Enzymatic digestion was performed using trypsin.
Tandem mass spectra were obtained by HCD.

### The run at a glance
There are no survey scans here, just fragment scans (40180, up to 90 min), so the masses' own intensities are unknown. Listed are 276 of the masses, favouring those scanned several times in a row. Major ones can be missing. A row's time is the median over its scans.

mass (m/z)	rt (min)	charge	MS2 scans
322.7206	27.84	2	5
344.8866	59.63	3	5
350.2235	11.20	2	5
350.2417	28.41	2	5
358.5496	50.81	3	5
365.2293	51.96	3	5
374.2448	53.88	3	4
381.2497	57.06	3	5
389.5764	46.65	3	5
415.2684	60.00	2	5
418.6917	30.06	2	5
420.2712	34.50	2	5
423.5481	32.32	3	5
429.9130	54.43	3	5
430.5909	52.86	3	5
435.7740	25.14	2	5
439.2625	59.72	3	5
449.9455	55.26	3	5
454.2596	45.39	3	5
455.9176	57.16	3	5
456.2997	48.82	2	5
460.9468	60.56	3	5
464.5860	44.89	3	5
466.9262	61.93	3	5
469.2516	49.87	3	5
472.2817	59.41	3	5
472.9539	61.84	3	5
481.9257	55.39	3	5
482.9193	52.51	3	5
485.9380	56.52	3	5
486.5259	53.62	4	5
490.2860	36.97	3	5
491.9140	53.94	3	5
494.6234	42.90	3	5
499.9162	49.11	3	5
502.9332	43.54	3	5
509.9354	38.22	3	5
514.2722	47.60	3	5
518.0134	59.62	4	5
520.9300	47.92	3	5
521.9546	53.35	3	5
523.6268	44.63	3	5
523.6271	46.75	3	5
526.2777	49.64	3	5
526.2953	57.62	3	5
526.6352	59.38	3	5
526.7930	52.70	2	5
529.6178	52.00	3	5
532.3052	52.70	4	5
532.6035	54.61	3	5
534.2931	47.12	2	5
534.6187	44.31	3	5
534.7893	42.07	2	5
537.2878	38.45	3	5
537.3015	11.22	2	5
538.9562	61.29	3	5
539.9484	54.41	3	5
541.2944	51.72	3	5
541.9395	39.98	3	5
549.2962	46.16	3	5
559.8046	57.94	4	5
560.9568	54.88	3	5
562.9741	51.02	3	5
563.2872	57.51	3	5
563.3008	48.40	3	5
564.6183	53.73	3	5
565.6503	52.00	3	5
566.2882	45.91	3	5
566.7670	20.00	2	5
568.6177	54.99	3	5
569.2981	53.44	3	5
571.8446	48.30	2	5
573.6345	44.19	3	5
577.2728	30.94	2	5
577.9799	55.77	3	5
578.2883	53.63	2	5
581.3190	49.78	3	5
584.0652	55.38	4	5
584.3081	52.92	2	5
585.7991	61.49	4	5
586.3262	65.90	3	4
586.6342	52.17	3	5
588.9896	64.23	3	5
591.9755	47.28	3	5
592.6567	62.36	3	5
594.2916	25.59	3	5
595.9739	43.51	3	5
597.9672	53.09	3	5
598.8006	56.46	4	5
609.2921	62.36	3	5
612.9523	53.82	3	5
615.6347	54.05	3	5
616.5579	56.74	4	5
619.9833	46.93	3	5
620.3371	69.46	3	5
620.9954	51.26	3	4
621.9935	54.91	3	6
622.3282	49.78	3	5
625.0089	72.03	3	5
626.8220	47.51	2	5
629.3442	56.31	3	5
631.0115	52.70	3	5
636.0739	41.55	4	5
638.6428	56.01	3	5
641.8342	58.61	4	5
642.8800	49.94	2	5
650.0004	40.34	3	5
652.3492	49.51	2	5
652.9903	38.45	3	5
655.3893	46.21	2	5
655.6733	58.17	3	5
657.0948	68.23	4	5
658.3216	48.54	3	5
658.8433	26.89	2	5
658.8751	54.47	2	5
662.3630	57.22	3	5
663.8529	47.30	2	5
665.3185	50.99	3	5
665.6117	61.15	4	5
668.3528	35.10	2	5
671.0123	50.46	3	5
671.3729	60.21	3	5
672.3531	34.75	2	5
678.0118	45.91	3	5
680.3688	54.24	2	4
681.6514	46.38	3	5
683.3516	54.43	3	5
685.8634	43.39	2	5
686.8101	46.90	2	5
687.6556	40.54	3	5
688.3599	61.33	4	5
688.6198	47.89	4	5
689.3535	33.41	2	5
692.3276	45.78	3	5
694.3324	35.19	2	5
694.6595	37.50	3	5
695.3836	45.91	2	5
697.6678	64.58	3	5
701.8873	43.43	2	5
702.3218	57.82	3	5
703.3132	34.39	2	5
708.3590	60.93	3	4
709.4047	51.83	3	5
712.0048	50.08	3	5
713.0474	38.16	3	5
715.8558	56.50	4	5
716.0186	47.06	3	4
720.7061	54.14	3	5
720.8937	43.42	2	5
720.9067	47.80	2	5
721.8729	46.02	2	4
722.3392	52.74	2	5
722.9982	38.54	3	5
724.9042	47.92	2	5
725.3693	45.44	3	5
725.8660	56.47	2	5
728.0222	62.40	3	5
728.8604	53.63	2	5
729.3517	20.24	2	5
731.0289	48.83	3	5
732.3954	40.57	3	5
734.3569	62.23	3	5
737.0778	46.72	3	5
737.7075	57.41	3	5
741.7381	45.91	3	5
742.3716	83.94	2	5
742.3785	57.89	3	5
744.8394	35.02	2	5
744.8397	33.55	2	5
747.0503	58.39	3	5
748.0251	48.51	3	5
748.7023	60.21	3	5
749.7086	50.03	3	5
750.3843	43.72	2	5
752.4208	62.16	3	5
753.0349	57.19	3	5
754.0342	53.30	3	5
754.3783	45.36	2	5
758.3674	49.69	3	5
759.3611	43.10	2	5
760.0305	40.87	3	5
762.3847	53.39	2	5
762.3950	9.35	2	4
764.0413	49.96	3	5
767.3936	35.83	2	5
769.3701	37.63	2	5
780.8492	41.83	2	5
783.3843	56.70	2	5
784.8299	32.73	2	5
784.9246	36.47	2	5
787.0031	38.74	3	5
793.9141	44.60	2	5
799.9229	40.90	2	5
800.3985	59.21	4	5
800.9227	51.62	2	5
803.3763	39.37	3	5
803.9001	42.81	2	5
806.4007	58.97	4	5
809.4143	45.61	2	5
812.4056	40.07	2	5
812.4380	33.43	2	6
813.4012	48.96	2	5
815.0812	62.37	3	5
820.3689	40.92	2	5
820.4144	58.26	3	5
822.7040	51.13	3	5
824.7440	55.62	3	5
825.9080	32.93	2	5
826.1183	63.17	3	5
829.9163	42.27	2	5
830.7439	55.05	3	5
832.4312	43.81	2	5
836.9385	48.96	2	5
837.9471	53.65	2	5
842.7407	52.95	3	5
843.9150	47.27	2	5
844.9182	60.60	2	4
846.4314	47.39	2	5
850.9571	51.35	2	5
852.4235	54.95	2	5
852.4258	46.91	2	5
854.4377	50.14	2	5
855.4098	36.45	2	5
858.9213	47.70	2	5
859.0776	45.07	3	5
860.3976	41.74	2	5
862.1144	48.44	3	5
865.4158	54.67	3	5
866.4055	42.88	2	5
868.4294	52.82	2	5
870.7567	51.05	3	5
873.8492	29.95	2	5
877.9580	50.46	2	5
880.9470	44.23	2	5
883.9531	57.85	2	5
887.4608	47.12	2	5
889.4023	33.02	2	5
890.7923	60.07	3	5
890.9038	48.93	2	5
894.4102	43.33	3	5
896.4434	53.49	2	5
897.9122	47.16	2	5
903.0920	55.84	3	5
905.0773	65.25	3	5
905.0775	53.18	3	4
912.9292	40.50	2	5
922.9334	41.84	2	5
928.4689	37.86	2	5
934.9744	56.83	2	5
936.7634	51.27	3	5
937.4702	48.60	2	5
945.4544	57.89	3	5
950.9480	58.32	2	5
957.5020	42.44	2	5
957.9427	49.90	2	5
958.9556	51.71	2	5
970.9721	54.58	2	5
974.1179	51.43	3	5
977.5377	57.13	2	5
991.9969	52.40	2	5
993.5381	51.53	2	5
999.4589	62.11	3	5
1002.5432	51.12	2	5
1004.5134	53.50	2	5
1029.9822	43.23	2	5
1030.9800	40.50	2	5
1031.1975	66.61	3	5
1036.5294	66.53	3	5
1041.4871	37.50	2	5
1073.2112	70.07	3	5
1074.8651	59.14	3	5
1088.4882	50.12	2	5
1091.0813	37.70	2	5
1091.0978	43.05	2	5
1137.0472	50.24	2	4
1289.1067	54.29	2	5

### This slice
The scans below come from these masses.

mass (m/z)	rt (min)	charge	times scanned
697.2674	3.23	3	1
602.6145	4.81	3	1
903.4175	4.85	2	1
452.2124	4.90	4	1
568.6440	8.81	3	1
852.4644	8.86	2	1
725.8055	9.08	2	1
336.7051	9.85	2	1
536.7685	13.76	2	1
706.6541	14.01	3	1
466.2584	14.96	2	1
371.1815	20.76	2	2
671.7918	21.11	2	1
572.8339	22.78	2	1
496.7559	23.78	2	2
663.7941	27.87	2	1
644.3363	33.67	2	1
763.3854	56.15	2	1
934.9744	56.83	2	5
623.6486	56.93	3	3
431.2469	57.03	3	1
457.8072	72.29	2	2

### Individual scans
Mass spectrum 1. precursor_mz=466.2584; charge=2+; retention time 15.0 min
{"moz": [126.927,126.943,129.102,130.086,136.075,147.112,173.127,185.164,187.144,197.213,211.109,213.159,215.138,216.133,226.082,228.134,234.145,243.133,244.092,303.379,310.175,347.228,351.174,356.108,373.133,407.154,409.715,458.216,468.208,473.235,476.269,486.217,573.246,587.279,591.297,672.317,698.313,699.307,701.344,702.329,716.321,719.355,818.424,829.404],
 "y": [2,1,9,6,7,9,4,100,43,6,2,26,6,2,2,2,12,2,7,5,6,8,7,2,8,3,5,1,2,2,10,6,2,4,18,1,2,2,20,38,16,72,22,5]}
Assignment: LVQDELSK
Confidence: very strong, 99%
Also possible: n/a
Ion assignments: 147.112 = y1, 234.145 = y2, 347.228 = y3, 476.269 = y4, 591.297 = y5, 719.355 = y6, 818.424 = y7, 409.715 = y7++, 213.159 = b2, 129.102 = y1-H2O, 130.086 = y1-NH3, 216.133 = y2-H2O, 701.344 = y6-H2O, 702.329 = y6-NH3, 351.174 = y6-H2O++, 185.164 = a2, 215.138 = int. EL-CO, 228.134 = int. VQ, 243.133 = int. EL, 244.092 = int. QD, 373.133 = int. QDE, 486.217 = int. QDEL

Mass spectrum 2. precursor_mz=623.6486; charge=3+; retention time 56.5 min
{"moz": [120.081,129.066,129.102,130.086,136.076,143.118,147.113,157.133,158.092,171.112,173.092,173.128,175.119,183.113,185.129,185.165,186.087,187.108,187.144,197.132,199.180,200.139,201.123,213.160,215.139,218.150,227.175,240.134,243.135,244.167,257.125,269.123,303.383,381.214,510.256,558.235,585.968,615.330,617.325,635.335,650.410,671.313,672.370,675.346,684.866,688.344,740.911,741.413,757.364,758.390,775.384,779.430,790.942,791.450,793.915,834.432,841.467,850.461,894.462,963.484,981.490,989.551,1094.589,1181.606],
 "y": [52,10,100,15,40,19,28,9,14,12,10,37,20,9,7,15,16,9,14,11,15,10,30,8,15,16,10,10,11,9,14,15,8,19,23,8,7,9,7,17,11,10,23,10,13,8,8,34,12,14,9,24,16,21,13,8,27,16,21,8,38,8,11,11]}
Assignment: AGQFGNISLSDGVIEYAK
Confidence: very strong, 99%
Also possible: n/a
Ion assignments: 147.113 = y1, 218.150 = y2, 381.214 = y3, 510.256 = y4, 779.430 = y7, 894.462 = y8, 981.490 = y9, 1181.606 = y11, 129.066 = b2, 257.125 = b3, 688.344 = b7, 129.102 = y1-H2O, 130.086 = y1-NH3, 200.139 = y2-H2O, 201.123 = y2-NH3, 963.484 = y9-H2O, 558.235 = b6-NH3, 671.313 = b7-NH3, 757.364 = b8-H2O, 120.081 = imm(F), 136.076 = imm(Y)

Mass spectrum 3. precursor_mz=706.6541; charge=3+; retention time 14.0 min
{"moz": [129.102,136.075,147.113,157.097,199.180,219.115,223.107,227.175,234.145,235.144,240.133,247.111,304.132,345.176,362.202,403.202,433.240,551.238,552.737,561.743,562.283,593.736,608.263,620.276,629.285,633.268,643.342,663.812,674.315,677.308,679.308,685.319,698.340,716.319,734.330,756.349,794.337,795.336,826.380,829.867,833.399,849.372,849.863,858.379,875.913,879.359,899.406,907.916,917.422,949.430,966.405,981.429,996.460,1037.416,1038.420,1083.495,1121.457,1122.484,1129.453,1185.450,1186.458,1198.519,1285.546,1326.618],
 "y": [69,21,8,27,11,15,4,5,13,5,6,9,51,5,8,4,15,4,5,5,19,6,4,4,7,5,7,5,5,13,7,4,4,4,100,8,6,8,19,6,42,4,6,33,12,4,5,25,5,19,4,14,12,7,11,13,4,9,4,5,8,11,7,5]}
Assignment: GVM[Oxidation]VGM[Oxidation]GQKDSYVGDEAQSK
Confidence: very strong, 99%
Also possible: n/a
Ion assignments: 147.113 = y1, 234.145 = y2, 362.202 = y3, 433.240 = y4, 562.283 = y5, 677.308 = y6, 734.330 = y7, 833.399 = y8, 996.460 = y9, 1083.495 = y10, 1198.519 = y11, 1326.618 = y12, 663.812 = y12++, 756.349 = y14++, 829.867 = y15++, 858.379 = y16++, 907.916 = y17++, 981.429 = y18++, 157.097 = b2, 304.132 = b3, 403.202 = b4, 1122.484 = b11, 561.743 = b11++, 1285.546 = b12, 345.176 = y3-NH3, 716.319 = y7-H2O, 826.380 = y16-CH4SO++, 849.372 = y16-H2O++, 849.863 = y16-NH3++, 875.913 = y17-CH4SO++, 899.406 = y17-NH3++, 949.430 = y18-CH4SO++, 240.133 = b3-CH4SO, 552.737 = b11-H2O++, 129.102 = a2, 685.319 = prec-CH4SO+++, 219.115 = int. VM[Oxidation]-CO, 247.111 = int. VM[Oxidation], 136.075 = imm(Y)

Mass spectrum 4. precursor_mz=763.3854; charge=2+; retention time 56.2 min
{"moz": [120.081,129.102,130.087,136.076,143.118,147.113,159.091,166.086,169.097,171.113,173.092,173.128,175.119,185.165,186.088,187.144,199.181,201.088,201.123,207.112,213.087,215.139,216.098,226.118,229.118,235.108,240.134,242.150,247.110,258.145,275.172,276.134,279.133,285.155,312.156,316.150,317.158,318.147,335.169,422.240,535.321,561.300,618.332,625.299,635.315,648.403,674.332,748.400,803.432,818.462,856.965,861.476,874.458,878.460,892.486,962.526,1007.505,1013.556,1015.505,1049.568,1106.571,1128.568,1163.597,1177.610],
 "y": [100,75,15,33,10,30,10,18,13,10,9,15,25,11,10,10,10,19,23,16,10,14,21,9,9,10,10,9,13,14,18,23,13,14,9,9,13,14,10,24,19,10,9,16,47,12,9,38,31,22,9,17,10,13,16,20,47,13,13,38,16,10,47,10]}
Assignment: AGSFGVDEDILFQK
Confidence: strong, 90%
Also possible: n/a
Ion assignments: 147.113 = y1, 275.172 = y2, 422.240 = y3, 535.321 = y4, 648.403 = y5, 892.486 = y7, 1007.505 = y8, 1106.571 = y9, 1163.597 = y10, 216.098 = b3, 129.102 = y1-H2O, 130.087 = y1-NH3, 258.145 = y2-NH3, 120.081 = imm(F)

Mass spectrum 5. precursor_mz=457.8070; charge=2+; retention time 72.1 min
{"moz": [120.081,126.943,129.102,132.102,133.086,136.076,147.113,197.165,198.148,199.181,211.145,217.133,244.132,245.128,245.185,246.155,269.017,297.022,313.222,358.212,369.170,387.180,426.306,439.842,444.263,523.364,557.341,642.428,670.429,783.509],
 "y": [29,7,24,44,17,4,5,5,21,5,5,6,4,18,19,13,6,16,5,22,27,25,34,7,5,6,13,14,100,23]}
Assignment: KAILPFLL
Confidence: very strong, 99%
Also possible: n/a
Ion assignments: 132.102 = y1, 245.185 = y2, 313.222 = b3, 426.306 = b4, 523.364 = b5, 670.429 = b6, 783.509 = b7, 642.428 = a6, 211.145 = int. LP, 217.133 = int. PF-CO, 245.128 = int. PF, 358.212 = int. LPF, 120.081 = imm(F)

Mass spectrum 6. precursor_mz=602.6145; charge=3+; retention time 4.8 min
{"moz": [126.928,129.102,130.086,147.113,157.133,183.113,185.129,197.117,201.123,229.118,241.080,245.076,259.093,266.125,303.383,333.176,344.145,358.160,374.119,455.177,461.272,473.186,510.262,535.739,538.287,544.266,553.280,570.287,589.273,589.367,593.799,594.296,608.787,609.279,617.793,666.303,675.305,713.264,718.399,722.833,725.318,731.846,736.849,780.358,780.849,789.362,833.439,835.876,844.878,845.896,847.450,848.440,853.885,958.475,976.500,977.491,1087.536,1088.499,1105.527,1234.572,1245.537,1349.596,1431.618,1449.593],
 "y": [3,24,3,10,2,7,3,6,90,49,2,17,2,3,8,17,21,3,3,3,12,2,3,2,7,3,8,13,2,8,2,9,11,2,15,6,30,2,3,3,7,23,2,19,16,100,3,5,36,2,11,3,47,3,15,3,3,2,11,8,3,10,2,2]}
Assignment: VEDLDEEEEEKKGEK
Confidence: very strong, 99%
Also possible: n/a
Ion assignments: 147.113 = y1, 333.176 = y3, 461.272 = y4, 589.367 = y5, 718.399 = y6, 847.450 = y7, 976.500 = y8, 1105.527 = y9, 553.280 = y9++, 1234.572 = y10, 617.793 = y10++, 1349.596 = y11, 675.305 = y11++, 731.846 = y12++, 789.362 = y13++, 853.885 = y14++, 229.118 = b2, 344.145 = b3, 129.102 = y1-H2O, 130.086 = y1-NH3, 958.475 = y8-H2O, 1087.536 = y9-H2O, 1088.499 = y9-NH3, 544.266 = y9-H2O++, 608.787 = y10-H2O++, 609.279 = y10-NH3++, 666.303 = y11-H2O++, 722.833 = y12-H2O++, 780.358 = y13-H2O++, 780.849 = y13-NH3++, 844.878 = y14-H2O++, 201.123 = a2, 241.080 = int. EE-H2O, 245.076 = int. ED, 259.093 = int. EE, 358.160 = int. EDL, 374.119 = int. DEE, 473.186 = int. EDLD

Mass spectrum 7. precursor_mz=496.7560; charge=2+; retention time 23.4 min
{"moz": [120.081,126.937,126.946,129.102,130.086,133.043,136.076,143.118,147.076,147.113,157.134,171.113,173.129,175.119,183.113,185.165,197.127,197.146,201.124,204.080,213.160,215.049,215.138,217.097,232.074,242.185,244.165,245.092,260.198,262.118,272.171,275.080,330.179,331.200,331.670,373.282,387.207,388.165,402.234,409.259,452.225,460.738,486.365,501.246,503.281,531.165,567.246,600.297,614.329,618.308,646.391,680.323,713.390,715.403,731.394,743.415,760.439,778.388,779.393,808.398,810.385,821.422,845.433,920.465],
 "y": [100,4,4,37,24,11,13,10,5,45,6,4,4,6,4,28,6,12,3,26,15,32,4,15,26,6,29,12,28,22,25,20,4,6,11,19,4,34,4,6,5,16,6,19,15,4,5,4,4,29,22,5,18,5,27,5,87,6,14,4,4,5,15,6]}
Assignment: FNLDTASPK
Confidence: very strong, 99%
Also possible: n/a
Ion assignments: 147.113 = y1, 244.165 = y2, 331.200 = y3, 402.234 = y4, 503.281 = y5, 618.308 = y6, 731.394 = y7, 845.433 = y8, 262.118 = b2, 129.102 = y1-H2O, 130.086 = y1-NH3, 600.297 = y6-H2O, 713.390 = y7-H2O, 245.092 = b2-NH3, 120.081 = imm(F)
Probably co-isolated: AC[Carbamidomethyl]NC[Carbamidomethyl]LLLK (2+), giving 232.074 = b2, 260.198 = y2, 373.282 = y3, 486.365 = y4, 646.391 = y5, 760.439 = y6, 920.465 = y7

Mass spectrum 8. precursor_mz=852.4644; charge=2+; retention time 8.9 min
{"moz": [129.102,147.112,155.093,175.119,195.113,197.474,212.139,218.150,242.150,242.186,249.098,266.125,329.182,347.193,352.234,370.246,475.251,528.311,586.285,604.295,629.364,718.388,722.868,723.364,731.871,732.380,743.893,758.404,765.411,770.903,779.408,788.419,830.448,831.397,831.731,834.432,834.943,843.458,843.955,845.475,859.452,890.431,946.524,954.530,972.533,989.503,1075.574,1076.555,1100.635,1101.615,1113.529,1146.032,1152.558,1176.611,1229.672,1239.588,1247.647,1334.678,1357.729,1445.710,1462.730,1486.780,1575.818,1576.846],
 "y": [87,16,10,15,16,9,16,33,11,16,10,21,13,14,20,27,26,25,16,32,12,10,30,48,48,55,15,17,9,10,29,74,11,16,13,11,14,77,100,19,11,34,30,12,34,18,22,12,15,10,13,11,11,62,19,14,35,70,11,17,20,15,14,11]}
Assignment: KLQSATETLKEQEAK
Confidence: very strong, 99%
Also possible: n/a
Ion assignments: 147.112 = y1, 218.150 = y2, 347.193 = y3, 475.251 = y4, 604.295 = y5, 732.380 = y6, 845.475 = y7, 946.524 = y8, 1075.574 = y9, 1176.611 = y10, 1247.647 = y11, 1334.678 = y12, 1462.730 = y13, 731.871 = y13++, 1575.818 = y14, 788.419 = y14++, 242.186 = b2, 370.246 = b3, 528.311 = b5, 629.364 = b6, 758.404 = b7, 859.452 = b8, 972.533 = b9, 1100.635 = b10, 1229.672 = b11, 1357.729 = b12, 1486.780 = b13, 743.893 = b13++, 779.408 = b14++, 129.102 = y1-H2O, 329.182 = y3-H2O, 586.285 = y5-H2O, 1445.710 = y13-NH3, 722.868 = y13-H2O++, 723.364 = y13-NH3++, 352.234 = b3-H2O, 954.530 = b9-H2O, 770.903 = b14-NH3++, 843.458 = prec-H2O++, 843.955 = prec-NH3++, 242.150 = int. LQ

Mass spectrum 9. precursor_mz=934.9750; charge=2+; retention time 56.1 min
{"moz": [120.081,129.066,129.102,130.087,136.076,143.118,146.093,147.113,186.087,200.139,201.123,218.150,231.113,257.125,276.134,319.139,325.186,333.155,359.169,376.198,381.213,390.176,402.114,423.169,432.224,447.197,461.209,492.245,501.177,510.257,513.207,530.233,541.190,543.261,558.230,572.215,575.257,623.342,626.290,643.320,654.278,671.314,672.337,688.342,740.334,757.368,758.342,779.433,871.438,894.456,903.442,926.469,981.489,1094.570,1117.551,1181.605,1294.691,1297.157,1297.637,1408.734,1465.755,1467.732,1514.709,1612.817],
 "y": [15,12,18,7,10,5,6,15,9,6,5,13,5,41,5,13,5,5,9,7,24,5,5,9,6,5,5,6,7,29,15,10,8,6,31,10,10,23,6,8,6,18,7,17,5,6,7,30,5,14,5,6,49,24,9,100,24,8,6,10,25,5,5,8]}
The same neutral mass as scan 2, in a different charge state and at about the same time. The peaks in common include scan 2's y1, y2, y3, y4, y7, y8, y9 and y11.
Assignment: AGQFGNISLSDGVIEYAK
Confidence: very strong, 99%
Also possible: n/a
Ion assignments: 147.113 = y1, 218.150 = y2, 381.213 = y3, 510.257 = y4, 623.342 = y5, 779.433 = y7, 894.456 = y8, 981.489 = y9, 1094.570 = y10, 1181.605 = y11, 1294.691 = y12, 1408.734 = y13, 1465.755 = y14, 1612.817 = y15, 129.066 = b2, 257.125 = b3, 575.257 = b6, 688.342 = b7, 129.102 = y1-H2O, 130.087 = y1-NH3, 200.139 = y2-H2O, 201.123 = y2-NH3, 492.245 = y4-H2O, 558.230 = b6-NH3, 671.314 = b7-NH3, 757.368 = b8-H2O, 758.342 = b8-NH3, 871.438 = b9-NH3, 926.469 = prec-NH3++, 186.087 = int. GQ, 276.134 = int. QF, 319.139 = int. FGN, 333.155 = int. GQF, 390.176 = int. GQFG, 432.224 = int. FGNI, 447.197 = int. QFGN, 120.081 = imm(F), 136.076 = imm(Y)

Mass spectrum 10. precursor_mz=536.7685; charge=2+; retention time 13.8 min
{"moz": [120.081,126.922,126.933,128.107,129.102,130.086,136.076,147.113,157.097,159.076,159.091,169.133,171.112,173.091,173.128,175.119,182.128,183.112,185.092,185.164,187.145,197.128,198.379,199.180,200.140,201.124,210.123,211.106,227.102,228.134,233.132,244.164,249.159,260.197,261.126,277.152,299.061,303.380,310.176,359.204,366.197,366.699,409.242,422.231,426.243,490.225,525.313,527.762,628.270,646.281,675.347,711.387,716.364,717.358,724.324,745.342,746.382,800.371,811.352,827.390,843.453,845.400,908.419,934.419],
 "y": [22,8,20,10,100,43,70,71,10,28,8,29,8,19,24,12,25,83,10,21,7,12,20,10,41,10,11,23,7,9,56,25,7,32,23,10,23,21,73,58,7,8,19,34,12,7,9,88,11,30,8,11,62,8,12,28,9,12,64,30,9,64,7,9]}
Assignment: QVEGSYVYK
Confidence: strong, 90%
Also possible: n/a
Ion assignments: 147.113 = y1, 310.176 = y2, 409.242 = y3, 716.364 = y6, 845.400 = y7, 228.134 = b2, 129.102 = y1-H2O, 130.086 = y1-NH3, 827.390 = y7-H2O, 210.123 = b2-H2O, 211.106 = b2-NH3, 646.281 = b6-H2O, 745.342 = b7-H2O, 908.419 = b8-H2O, 200.140 = a2, 527.762 = prec-H2O++, 136.076 = imm(Y)

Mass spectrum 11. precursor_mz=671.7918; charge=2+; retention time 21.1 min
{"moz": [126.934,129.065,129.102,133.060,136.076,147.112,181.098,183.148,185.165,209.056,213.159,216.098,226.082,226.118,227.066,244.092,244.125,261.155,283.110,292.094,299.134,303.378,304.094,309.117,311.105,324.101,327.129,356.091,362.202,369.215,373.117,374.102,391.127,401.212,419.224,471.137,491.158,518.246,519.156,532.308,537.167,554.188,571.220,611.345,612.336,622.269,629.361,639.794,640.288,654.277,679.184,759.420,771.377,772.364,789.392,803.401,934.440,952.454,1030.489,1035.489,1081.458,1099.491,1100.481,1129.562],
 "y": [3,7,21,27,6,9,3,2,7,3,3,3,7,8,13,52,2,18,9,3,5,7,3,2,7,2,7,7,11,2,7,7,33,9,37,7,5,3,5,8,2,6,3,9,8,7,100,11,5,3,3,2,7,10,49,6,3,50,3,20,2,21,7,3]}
Assignment: DQM[Oxidation]YC[Carbamidomethyl]PLGTNK
Confidence: very strong, 99%
Also possible: n/a
Ion assignments: 147.112 = y1, 261.155 = y2, 362.202 = y3, 419.224 = y4, 532.308 = y5, 629.361 = y6, 789.392 = y7, 952.454 = y8, 1099.491 = y9, 244.092 = b2, 391.127 = b3, 554.188 = b4, 129.102 = y1-H2O, 401.212 = y4-H2O, 611.345 = y6-H2O, 612.336 = y6-NH3, 771.377 = y7-H2O, 772.364 = y7-NH3, 934.440 = y8-H2O, 1035.489 = y9-CH4SO, 226.082 = b2-H2O, 227.066 = b2-NH3, 327.129 = b3-CH4SO, 373.117 = b3-H2O, 374.102 = b3-NH3, 537.167 = b4-NH3, 216.098 = a2, 639.794 = prec-CH4SO++, 283.110 = int. M[Oxidation]Y-CO, 311.105 = int. M[Oxidation]Y, 324.101 = int. YC[Carbamidomethyl], 369.215 = int. PLGT, 471.137 = int. M[Oxidation]YC[Carbamidomethyl], 136.076 = imm(Y)

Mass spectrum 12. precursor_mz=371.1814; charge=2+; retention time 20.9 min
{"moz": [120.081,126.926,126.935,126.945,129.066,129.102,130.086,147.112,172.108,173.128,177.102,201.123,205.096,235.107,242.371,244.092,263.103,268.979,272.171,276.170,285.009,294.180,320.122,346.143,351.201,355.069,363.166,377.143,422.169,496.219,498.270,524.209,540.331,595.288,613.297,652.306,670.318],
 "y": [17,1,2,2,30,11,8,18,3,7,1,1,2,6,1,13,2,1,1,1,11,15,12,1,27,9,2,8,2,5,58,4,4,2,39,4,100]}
Assignment: AGDFGFK
Confidence: very strong, 99%
Also possible: n/a
Ion assignments: 147.112 = y1, 294.180 = y2, 351.201 = y3, 498.270 = y4, 613.297 = y5, 670.318 = y6, 129.066 = b2, 244.092 = b3, 129.102 = y1-H2O, 130.086 = y1-NH3, 276.170 = y2-H2O, 595.288 = y5-H2O, 652.306 = y6-H2O, 177.102 = int. FG-CO, 205.096 = int. FG, 235.107 = int. DF-CO, 263.103 = int. DF, 320.122 = int. GDF, 377.143 = int. GDFG, 120.081 = imm(F)

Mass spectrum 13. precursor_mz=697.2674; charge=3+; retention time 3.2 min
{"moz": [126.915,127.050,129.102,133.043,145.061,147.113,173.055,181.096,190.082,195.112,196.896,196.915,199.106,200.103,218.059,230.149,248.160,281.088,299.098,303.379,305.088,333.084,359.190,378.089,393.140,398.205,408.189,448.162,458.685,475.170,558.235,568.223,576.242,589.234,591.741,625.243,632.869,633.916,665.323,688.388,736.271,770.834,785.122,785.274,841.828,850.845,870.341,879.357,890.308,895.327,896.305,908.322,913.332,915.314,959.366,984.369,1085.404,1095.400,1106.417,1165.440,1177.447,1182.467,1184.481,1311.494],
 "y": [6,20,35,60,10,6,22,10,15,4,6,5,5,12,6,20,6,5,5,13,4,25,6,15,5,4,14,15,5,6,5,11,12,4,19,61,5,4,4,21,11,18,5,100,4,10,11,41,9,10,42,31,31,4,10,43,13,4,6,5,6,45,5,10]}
Assignment: GDC[Carbamidomethyl]GC[Carbamidomethyl]TKEPTAQC[Carbamidomethyl]GC[Carbamidomethyl]C[Carbamidomethyl]TK
Confidence: very strong, 99%
Also possible: n/a
Ion assignments: 147.113 = y1, 248.160 = y2, 408.189 = y3, 568.223 = y4, 625.243 = y5, 785.274 = y6, 393.140 = y6++, 913.332 = y7, 984.369 = y8, 1085.404 = y9, 1182.467 = y10, 591.741 = y10++, 770.834 = y13++, 850.845 = y14++, 879.357 = y15++, 959.366 = y16++, 173.055 = b2, 333.084 = b3, 908.322 = b8, 1106.417 = b10, 1177.447 = b11, 589.234 = b11++, 129.102 = y1-H2O, 230.149 = y2-H2O, 895.327 = y7-H2O, 896.305 = y7-NH3, 448.162 = y7-H2O++, 1165.440 = y10-NH3, 870.341 = y15-H2O++, 890.308 = b8-H2O, 145.061 = a2, 305.088 = a3, 181.096 = int. PT-H2O, 199.106 = int. PT, 200.103 = int. AQ, 218.059 = int. C[Carbamidomethyl]G, 359.190 = int. TKE, 378.089 = int. C[Carbamidomethyl]GC[Carbamidomethyl], 398.205 = int. PTAQ, 558.235 = int. PTAQC[Carbamidomethyl], 133.043 = imm(C(cam))

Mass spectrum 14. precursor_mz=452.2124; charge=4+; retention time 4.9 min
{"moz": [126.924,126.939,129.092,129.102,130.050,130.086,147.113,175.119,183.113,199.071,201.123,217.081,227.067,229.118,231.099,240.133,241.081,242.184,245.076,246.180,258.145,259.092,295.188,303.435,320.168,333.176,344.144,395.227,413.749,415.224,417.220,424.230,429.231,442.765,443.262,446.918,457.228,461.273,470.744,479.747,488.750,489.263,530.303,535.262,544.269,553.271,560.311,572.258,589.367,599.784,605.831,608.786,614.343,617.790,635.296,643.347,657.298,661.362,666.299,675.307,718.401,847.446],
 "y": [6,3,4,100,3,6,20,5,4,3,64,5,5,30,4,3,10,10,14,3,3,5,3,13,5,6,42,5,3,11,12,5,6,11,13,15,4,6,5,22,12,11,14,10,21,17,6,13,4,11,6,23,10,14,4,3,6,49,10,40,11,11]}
The same neutral mass as scan 6, in a different charge state and at about the same time. Shared peaks include that scan's y3, y4, y5, y6, y7, y9++, y10++ and y11++.
Assignment: VEDLDEEEEEKKGEK
Confidence: very strong, 99%
Also possible: n/a
Ion assignments: 147.113 = y1, 333.176 = y3, 461.273 = y4, 589.367 = y5, 295.188 = y5++, 718.401 = y6, 847.446 = y7, 424.230 = y7++, 488.750 = y8++, 553.271 = y9++, 617.790 = y10++, 675.307 = y11++, 229.118 = b2, 344.144 = b3, 457.228 = b4, 572.258 = b5, 129.102 = y1-H2O, 130.086 = y1-NH3, 258.145 = y2-H2O, 443.262 = y4-H2O, 415.224 = y7-H2O++, 479.747 = y8-H2O++, 544.269 = y9-H2O++, 608.786 = y10-H2O++, 666.299 = y11-H2O++, 201.123 = a2, 429.231 = a4, 217.081 = int. ED-CO, 227.067 = int. ED-H2O, 231.099 = int. EE-CO, 241.081 = int. EE-H2O, 245.076 = int. ED, 259.092 = int. EE

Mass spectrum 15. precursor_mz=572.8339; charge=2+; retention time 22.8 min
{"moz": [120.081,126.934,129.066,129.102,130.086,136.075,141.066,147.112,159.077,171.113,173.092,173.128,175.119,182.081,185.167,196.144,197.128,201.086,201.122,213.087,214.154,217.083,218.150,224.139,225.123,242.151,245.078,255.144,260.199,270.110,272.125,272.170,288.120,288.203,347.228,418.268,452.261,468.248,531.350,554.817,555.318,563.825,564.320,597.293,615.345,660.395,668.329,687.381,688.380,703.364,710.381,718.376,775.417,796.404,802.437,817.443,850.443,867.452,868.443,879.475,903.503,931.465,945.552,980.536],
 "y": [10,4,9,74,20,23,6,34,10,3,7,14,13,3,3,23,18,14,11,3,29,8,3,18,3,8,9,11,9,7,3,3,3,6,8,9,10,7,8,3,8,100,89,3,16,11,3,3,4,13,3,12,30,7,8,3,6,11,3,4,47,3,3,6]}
Assignment: QLKDEIASLK
Confidence: very strong, 99%
Also possible: n/a
Ion assignments: 147.112 = y1, 260.199 = y2, 347.228 = y3, 418.268 = y4, 531.350 = y5, 660.395 = y6, 775.417 = y7, 903.503 = y8, 452.261 = y8++, 242.151 = b2, 129.102 = y1-H2O, 130.086 = y1-NH3, 224.139 = b2-H2O, 225.123 = b2-NH3, 468.248 = b4-NH3, 597.293 = b5-NH3, 710.381 = b6-NH3, 867.452 = b8-H2O, 868.443 = b8-NH3, 980.536 = b9-H2O, 214.154 = a2, 563.825 = prec-H2O++, 564.320 = prec-NH3++, 141.066 = int. AS-H2O, 159.077 = int. AS, 173.128 = int. SL-CO, 201.122 = int. SL, 217.083 = int. DE-CO, 245.078 = int. DE

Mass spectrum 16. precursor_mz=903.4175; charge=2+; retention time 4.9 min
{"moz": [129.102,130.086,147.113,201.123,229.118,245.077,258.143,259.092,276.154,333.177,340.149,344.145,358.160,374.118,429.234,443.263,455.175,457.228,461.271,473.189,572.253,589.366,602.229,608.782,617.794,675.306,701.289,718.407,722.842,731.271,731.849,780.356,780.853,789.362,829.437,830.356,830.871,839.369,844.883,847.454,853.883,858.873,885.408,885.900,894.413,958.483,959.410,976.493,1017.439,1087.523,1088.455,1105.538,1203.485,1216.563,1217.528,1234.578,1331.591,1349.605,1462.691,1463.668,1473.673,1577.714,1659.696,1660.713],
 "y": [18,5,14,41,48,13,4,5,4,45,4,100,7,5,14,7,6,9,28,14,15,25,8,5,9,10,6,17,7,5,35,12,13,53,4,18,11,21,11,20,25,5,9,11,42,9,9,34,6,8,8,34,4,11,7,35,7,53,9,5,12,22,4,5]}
The same neutral mass as scan 14, in a different charge state and at about the same time. Shared peaks include that scan's y1, y3, y4, y5, y6, y7, y10++ and y11++.
Assignment: VEDLDEEEEEKKGEK
Confidence: very strong, 99%
Also possible: n/a
Ion assignments: 147.113 = y1, 276.154 = y2, 333.177 = y3, 461.271 = y4, 589.366 = y5, 718.407 = y6, 847.454 = y7, 976.493 = y8, 1105.538 = y9, 1234.578 = y10, 617.794 = y10++, 1349.605 = y11, 675.306 = y11++, 1462.691 = y12, 731.849 = y12++, 1577.714 = y13, 789.362 = y13++, 853.883 = y14++, 229.118 = b2, 344.145 = b3, 457.228 = b4, 572.253 = b5, 129.102 = y1-H2O, 130.086 = y1-NH3, 258.143 = y2-H2O, 443.263 = y4-H2O, 829.437 = y7-H2O, 958.483 = y8-H2O, 1087.523 = y9-H2O, 1216.563 = y10-H2O, 608.782 = y10-H2O++, 1331.591 = y11-H2O, 722.842 = y12-H2O++, 780.356 = y13-H2O++, 780.853 = y13-NH3++, 844.883 = y14-H2O++, 201.123 = a2, 429.234 = a4, 894.413 = prec-H2O++, 245.077 = int. ED, 259.092 = int. EE, 340.149 = int. EDL-H2O, 358.160 = int. EDL, 374.118 = int. DEE, 473.189 = int. EDLD

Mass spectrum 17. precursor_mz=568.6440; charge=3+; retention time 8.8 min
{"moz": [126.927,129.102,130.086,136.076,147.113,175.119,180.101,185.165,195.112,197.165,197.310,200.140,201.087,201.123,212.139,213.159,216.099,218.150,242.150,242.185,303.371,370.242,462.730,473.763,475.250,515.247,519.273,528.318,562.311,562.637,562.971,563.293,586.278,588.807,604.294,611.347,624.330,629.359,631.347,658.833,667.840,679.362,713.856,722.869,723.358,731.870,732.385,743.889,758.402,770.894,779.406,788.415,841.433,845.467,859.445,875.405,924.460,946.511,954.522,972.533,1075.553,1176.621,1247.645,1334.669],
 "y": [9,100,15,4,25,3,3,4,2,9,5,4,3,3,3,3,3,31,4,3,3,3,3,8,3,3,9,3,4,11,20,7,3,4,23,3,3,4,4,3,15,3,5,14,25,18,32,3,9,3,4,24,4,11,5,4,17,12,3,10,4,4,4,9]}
The same neutral mass as scan 8, in a different charge state and at about the same time. Recurring here: scan 8's y7, y8, y9, y10, y11, y12, y13++ and y14++.
Assignment: KLQSATETLKEQEAK
Confidence: very strong, 99%
Also possible: n/a
Ion assignments: 147.113 = y1, 218.150 = y2, 475.250 = y4, 604.294 = y5, 732.385 = y6, 845.467 = y7, 946.511 = y8, 473.763 = y8++, 1075.553 = y9, 1176.621 = y10, 588.807 = y10++, 1247.645 = y11, 624.330 = y11++, 1334.669 = y12, 667.840 = y12++, 731.870 = y13++, 788.415 = y14++, 242.185 = b2, 370.242 = b3, 528.318 = b5, 629.359 = b6, 758.402 = b7, 859.445 = b8, 972.533 = b9, 679.362 = b12++, 743.889 = b13++, 779.406 = b14++, 129.102 = y1-H2O, 130.086 = y1-NH3, 200.140 = y2-H2O, 201.123 = y2-NH3, 586.278 = y5-H2O, 658.833 = y12-H2O++, 722.869 = y13-H2O++, 723.358 = y13-NH3++, 611.347 = b6-H2O, 841.433 = b8-H2O, 954.522 = b9-H2O, 770.894 = b14-NH3++, 562.637 = prec-H2O+++, 562.971 = prec-NH3+++, 201.087 = int. EA, 216.099 = int. QS, 242.150 = int. LQ, 515.247 = int. KEQE

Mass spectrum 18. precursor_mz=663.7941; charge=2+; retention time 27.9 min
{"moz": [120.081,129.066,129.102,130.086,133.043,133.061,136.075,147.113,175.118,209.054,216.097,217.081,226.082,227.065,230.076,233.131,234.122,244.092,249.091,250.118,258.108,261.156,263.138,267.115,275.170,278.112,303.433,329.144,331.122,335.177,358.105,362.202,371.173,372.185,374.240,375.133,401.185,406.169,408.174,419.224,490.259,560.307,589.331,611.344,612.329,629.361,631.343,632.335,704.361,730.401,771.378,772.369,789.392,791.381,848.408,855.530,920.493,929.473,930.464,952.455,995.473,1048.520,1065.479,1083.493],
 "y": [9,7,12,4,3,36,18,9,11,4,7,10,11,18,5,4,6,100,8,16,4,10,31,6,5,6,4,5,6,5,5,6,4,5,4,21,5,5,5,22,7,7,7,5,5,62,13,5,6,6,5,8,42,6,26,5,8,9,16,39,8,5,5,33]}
Relative to scan 11, this peptide measures about 16.00 Da lighter. The peaks in common include scan 11's b2, y1, y2, y3, y4, y6, y7 and y8. Moved by the same mass: scan 11's b3 to 375.133, y9 to 1083.493.
Assignment: DQMYC[Carbamidomethyl]PLGTNK
Confidence: very strong, 99%
Also possible: n/a
Ion assignments: 147.113 = y1, 261.156 = y2, 362.202 = y3, 419.224 = y4, 629.361 = y6, 789.392 = y7, 952.455 = y8, 1083.493 = y9, 244.092 = b2, 375.133 = b3, 129.102 = y1-H2O, 130.086 = y1-NH3, 611.344 = y6-H2O, 612.329 = y6-NH3, 771.378 = y7-H2O, 772.369 = y7-NH3, 1065.479 = y9-H2O, 226.082 = b2-H2O, 227.065 = b2-NH3, 358.105 = b3-NH3, 216.097 = a2, 371.173 = int. C[Carbamidomethyl]PL, 133.043 = imm(C(cam)), 136.075 = imm(Y)

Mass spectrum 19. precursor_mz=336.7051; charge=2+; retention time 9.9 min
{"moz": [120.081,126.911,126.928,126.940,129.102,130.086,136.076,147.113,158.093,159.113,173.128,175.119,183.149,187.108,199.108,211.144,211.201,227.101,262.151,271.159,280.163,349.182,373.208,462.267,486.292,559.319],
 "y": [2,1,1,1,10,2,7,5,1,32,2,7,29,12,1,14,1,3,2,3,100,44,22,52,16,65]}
Assignment: no confident match

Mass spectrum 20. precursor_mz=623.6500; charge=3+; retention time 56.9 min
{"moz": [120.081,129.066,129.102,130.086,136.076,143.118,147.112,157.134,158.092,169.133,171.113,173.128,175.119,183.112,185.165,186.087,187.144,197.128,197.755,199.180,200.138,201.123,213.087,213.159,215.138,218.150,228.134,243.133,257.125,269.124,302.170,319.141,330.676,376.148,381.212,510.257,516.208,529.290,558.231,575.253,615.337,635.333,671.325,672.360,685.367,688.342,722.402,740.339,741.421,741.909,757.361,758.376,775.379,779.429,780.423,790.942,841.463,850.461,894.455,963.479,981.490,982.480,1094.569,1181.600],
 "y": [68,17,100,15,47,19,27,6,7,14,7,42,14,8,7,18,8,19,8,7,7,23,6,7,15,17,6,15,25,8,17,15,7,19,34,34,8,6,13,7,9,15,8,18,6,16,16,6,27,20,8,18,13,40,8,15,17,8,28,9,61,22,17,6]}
Same precursor as scan 2 and at about the same time. Shared peaks include scan 2's y1, y2, y3, y4, y7, y8, y9 and y11.
Assignment: AGQFGNISLSDGVIEYAK
Confidence: very strong, 99%
Also possible: n/a
Ion assignments: 147.112 = y1, 218.150 = y2, 381.212 = y3, 510.257 = y4, 722.402 = y6, 779.429 = y7, 894.455 = y8, 981.490 = y9, 1094.569 = y10, 1181.600 = y11, 129.066 = b2, 257.125 = b3, 575.253 = b6, 688.342 = b7, 775.379 = b8, 129.102 = y1-H2O, 130.086 = y1-NH3, 200.138 = y2-H2O, 201.123 = y2-NH3, 963.479 = y9-H2O, 558.231 = b6-NH3, 757.361 = b8-H2O, 158.092 = int. GQ-CO, 185.165 = int. VI-CO, 186.087 = int. GQ, 213.159 = int. VI, 215.138 = int. IE-CO, 228.134 = int. NI, 243.133 = int. IE, 319.141 = int. FGN, 120.081 = imm(F), 136.076 = imm(Y)

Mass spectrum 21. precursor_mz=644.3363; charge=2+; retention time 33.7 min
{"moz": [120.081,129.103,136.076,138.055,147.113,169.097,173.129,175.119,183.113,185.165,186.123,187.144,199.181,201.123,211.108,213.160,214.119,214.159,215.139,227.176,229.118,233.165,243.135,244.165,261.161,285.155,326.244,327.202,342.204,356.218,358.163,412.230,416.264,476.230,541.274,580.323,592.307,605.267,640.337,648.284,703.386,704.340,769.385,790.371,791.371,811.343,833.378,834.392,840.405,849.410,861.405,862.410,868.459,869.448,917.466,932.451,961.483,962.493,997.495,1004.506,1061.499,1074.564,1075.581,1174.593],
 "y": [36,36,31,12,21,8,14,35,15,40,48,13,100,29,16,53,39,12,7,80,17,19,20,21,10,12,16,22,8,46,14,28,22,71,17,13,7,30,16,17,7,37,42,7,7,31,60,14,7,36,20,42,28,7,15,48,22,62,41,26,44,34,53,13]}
Assignment: LLEVEVEPGM[Oxidation]R
Confidence: moderate, 65%
Also possible: LLEVEVEP[Oxidation]GMR [very weak, 35%]
Localization is not certain.
Ion assignments (top candidate): 175.119 = y1, 476.230 = y4, 605.267 = y5, 704.340 = y6, 833.378 = y7, 932.451 = y8, 1061.499 = y9, 227.176 = b2, 356.218 = b3, 412.230 = y4-CH4SO, 541.274 = y5-CH4SO, 640.337 = y6-CH4SO, 769.385 = y7-CH4SO, 997.495 = y9-CH4SO, 199.181 = a2, 342.204 = int. LEV, 358.163 = int. EVE

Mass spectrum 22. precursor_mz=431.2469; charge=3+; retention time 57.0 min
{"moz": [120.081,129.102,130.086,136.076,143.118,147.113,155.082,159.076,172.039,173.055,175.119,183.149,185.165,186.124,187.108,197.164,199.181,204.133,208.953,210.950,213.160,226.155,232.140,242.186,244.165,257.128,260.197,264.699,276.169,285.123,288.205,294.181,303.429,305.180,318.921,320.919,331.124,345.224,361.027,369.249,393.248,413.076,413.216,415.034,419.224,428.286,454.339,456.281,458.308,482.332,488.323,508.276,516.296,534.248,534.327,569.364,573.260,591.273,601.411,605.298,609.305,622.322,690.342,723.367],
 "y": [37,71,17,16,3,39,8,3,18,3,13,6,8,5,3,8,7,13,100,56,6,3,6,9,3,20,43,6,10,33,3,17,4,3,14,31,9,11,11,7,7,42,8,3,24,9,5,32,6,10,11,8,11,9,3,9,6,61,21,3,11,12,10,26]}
Assignment: KLDVITNDVFK
Confidence: very strong, 99%
Also possible: n/a
Ion assignments: 147.113 = y1, 294.181 = y2, 393.248 = y3, 508.276 = y4, 622.322 = y5, 723.367 = y6, 242.186 = b2, 456.281 = b4, 569.364 = b5, 129.102 = y1-H2O, 130.086 = y1-NH3, 276.169 = y2-H2O, 605.298 = y5-NH3, 428.286 = a4, 331.124 = int. TND, 120.081 = imm(F)

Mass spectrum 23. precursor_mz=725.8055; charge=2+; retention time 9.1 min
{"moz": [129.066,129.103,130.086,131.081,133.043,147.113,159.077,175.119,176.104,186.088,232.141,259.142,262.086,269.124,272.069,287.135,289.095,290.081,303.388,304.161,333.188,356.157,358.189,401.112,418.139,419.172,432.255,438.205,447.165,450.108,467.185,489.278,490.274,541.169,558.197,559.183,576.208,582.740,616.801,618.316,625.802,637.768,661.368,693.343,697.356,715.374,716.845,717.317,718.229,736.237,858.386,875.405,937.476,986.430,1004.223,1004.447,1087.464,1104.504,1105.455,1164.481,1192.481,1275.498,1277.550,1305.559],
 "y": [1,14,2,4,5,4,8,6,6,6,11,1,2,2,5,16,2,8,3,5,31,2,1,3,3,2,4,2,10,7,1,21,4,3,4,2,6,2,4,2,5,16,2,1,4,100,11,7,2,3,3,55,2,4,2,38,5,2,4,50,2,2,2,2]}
Assignment: TGQC[Carbamidomethyl]EC[Carbamidomethyl]PEGVTGR
Confidence: very strong, 99%
Also possible: n/a
Ion assignments: 175.119 = y1, 232.141 = y2, 333.188 = y3, 432.255 = y4, 489.278 = y5, 618.316 = y6, 715.374 = y7, 358.189 = y7++, 875.405 = y8, 438.205 = y8++, 1004.447 = y9, 1164.481 = y10, 582.740 = y10++, 159.077 = b2, 287.135 = b3, 447.165 = b4, 576.208 = b5, 736.237 = b6, 697.356 = y7-H2O, 986.430 = y9-H2O, 1275.498 = y11-NH3, 637.768 = y11-H2O++, 269.124 = b3-H2O, 558.197 = b5-H2O, 559.183 = b5-NH3, 718.229 = b6-H2O, 131.081 = a2, 259.142 = a3, 419.172 = a4, 186.088 = int. GQ, 262.086 = int. C[Carbamidomethyl]E-CO, 272.069 = int. C[Carbamidomethyl]E-H2O, 289.095 = int. QC[Carbamidomethyl], 290.081 = int. C[Carbamidomethyl]E, 418.139 = int. QC[Carbamidomethyl]E, 450.108 = int. C[Carbamidomethyl]EC[Carbamidomethyl], 133.043 = imm(C(cam))

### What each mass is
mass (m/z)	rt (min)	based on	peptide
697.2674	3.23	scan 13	GDC[Carbamidomethyl]GC[Carbamidomethyl]TKEPTAQC[Carbamidomethyl]GC[Carbamidomethyl]C[Carbamidomethyl]TK
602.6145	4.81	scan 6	VEDLDEEEEEKKGEK
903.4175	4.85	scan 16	VEDLDEEEEEKKGEK
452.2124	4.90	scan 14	VEDLDEEEEEKKGEK
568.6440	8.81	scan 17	KLQSATETLKEQEAK
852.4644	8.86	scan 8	KLQSATETLKEQEAK
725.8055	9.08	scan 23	TGQC[Carbamidomethyl]EC[Carbamidomethyl]PEGVTGR
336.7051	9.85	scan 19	unknown
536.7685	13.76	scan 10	QVEGSYVYK
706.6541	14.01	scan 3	GVM[Oxidation]VGM[Oxidation]GQKDSYVGDEAQSK
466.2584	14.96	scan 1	LVQDELSK
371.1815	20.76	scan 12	AGDFGFK
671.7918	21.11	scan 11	DQM[Oxidation]YC[Carbamidomethyl]PLGTNK
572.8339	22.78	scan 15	QLKDEIASLK
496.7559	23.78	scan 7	FNLDTASPK
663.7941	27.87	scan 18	DQMYC[Carbamidomethyl]PLGTNK
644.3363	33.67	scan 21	LLEVEVEPGM[Oxidation]R (site uncertain)
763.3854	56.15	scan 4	AGSFGVDEDILFQK
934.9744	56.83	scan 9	AGQFGNISLSDGVIEYAK
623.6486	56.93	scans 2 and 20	AGQFGNISLSDGVIEYAK
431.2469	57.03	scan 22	KLDVITNDVFK
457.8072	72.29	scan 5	KAILPFLL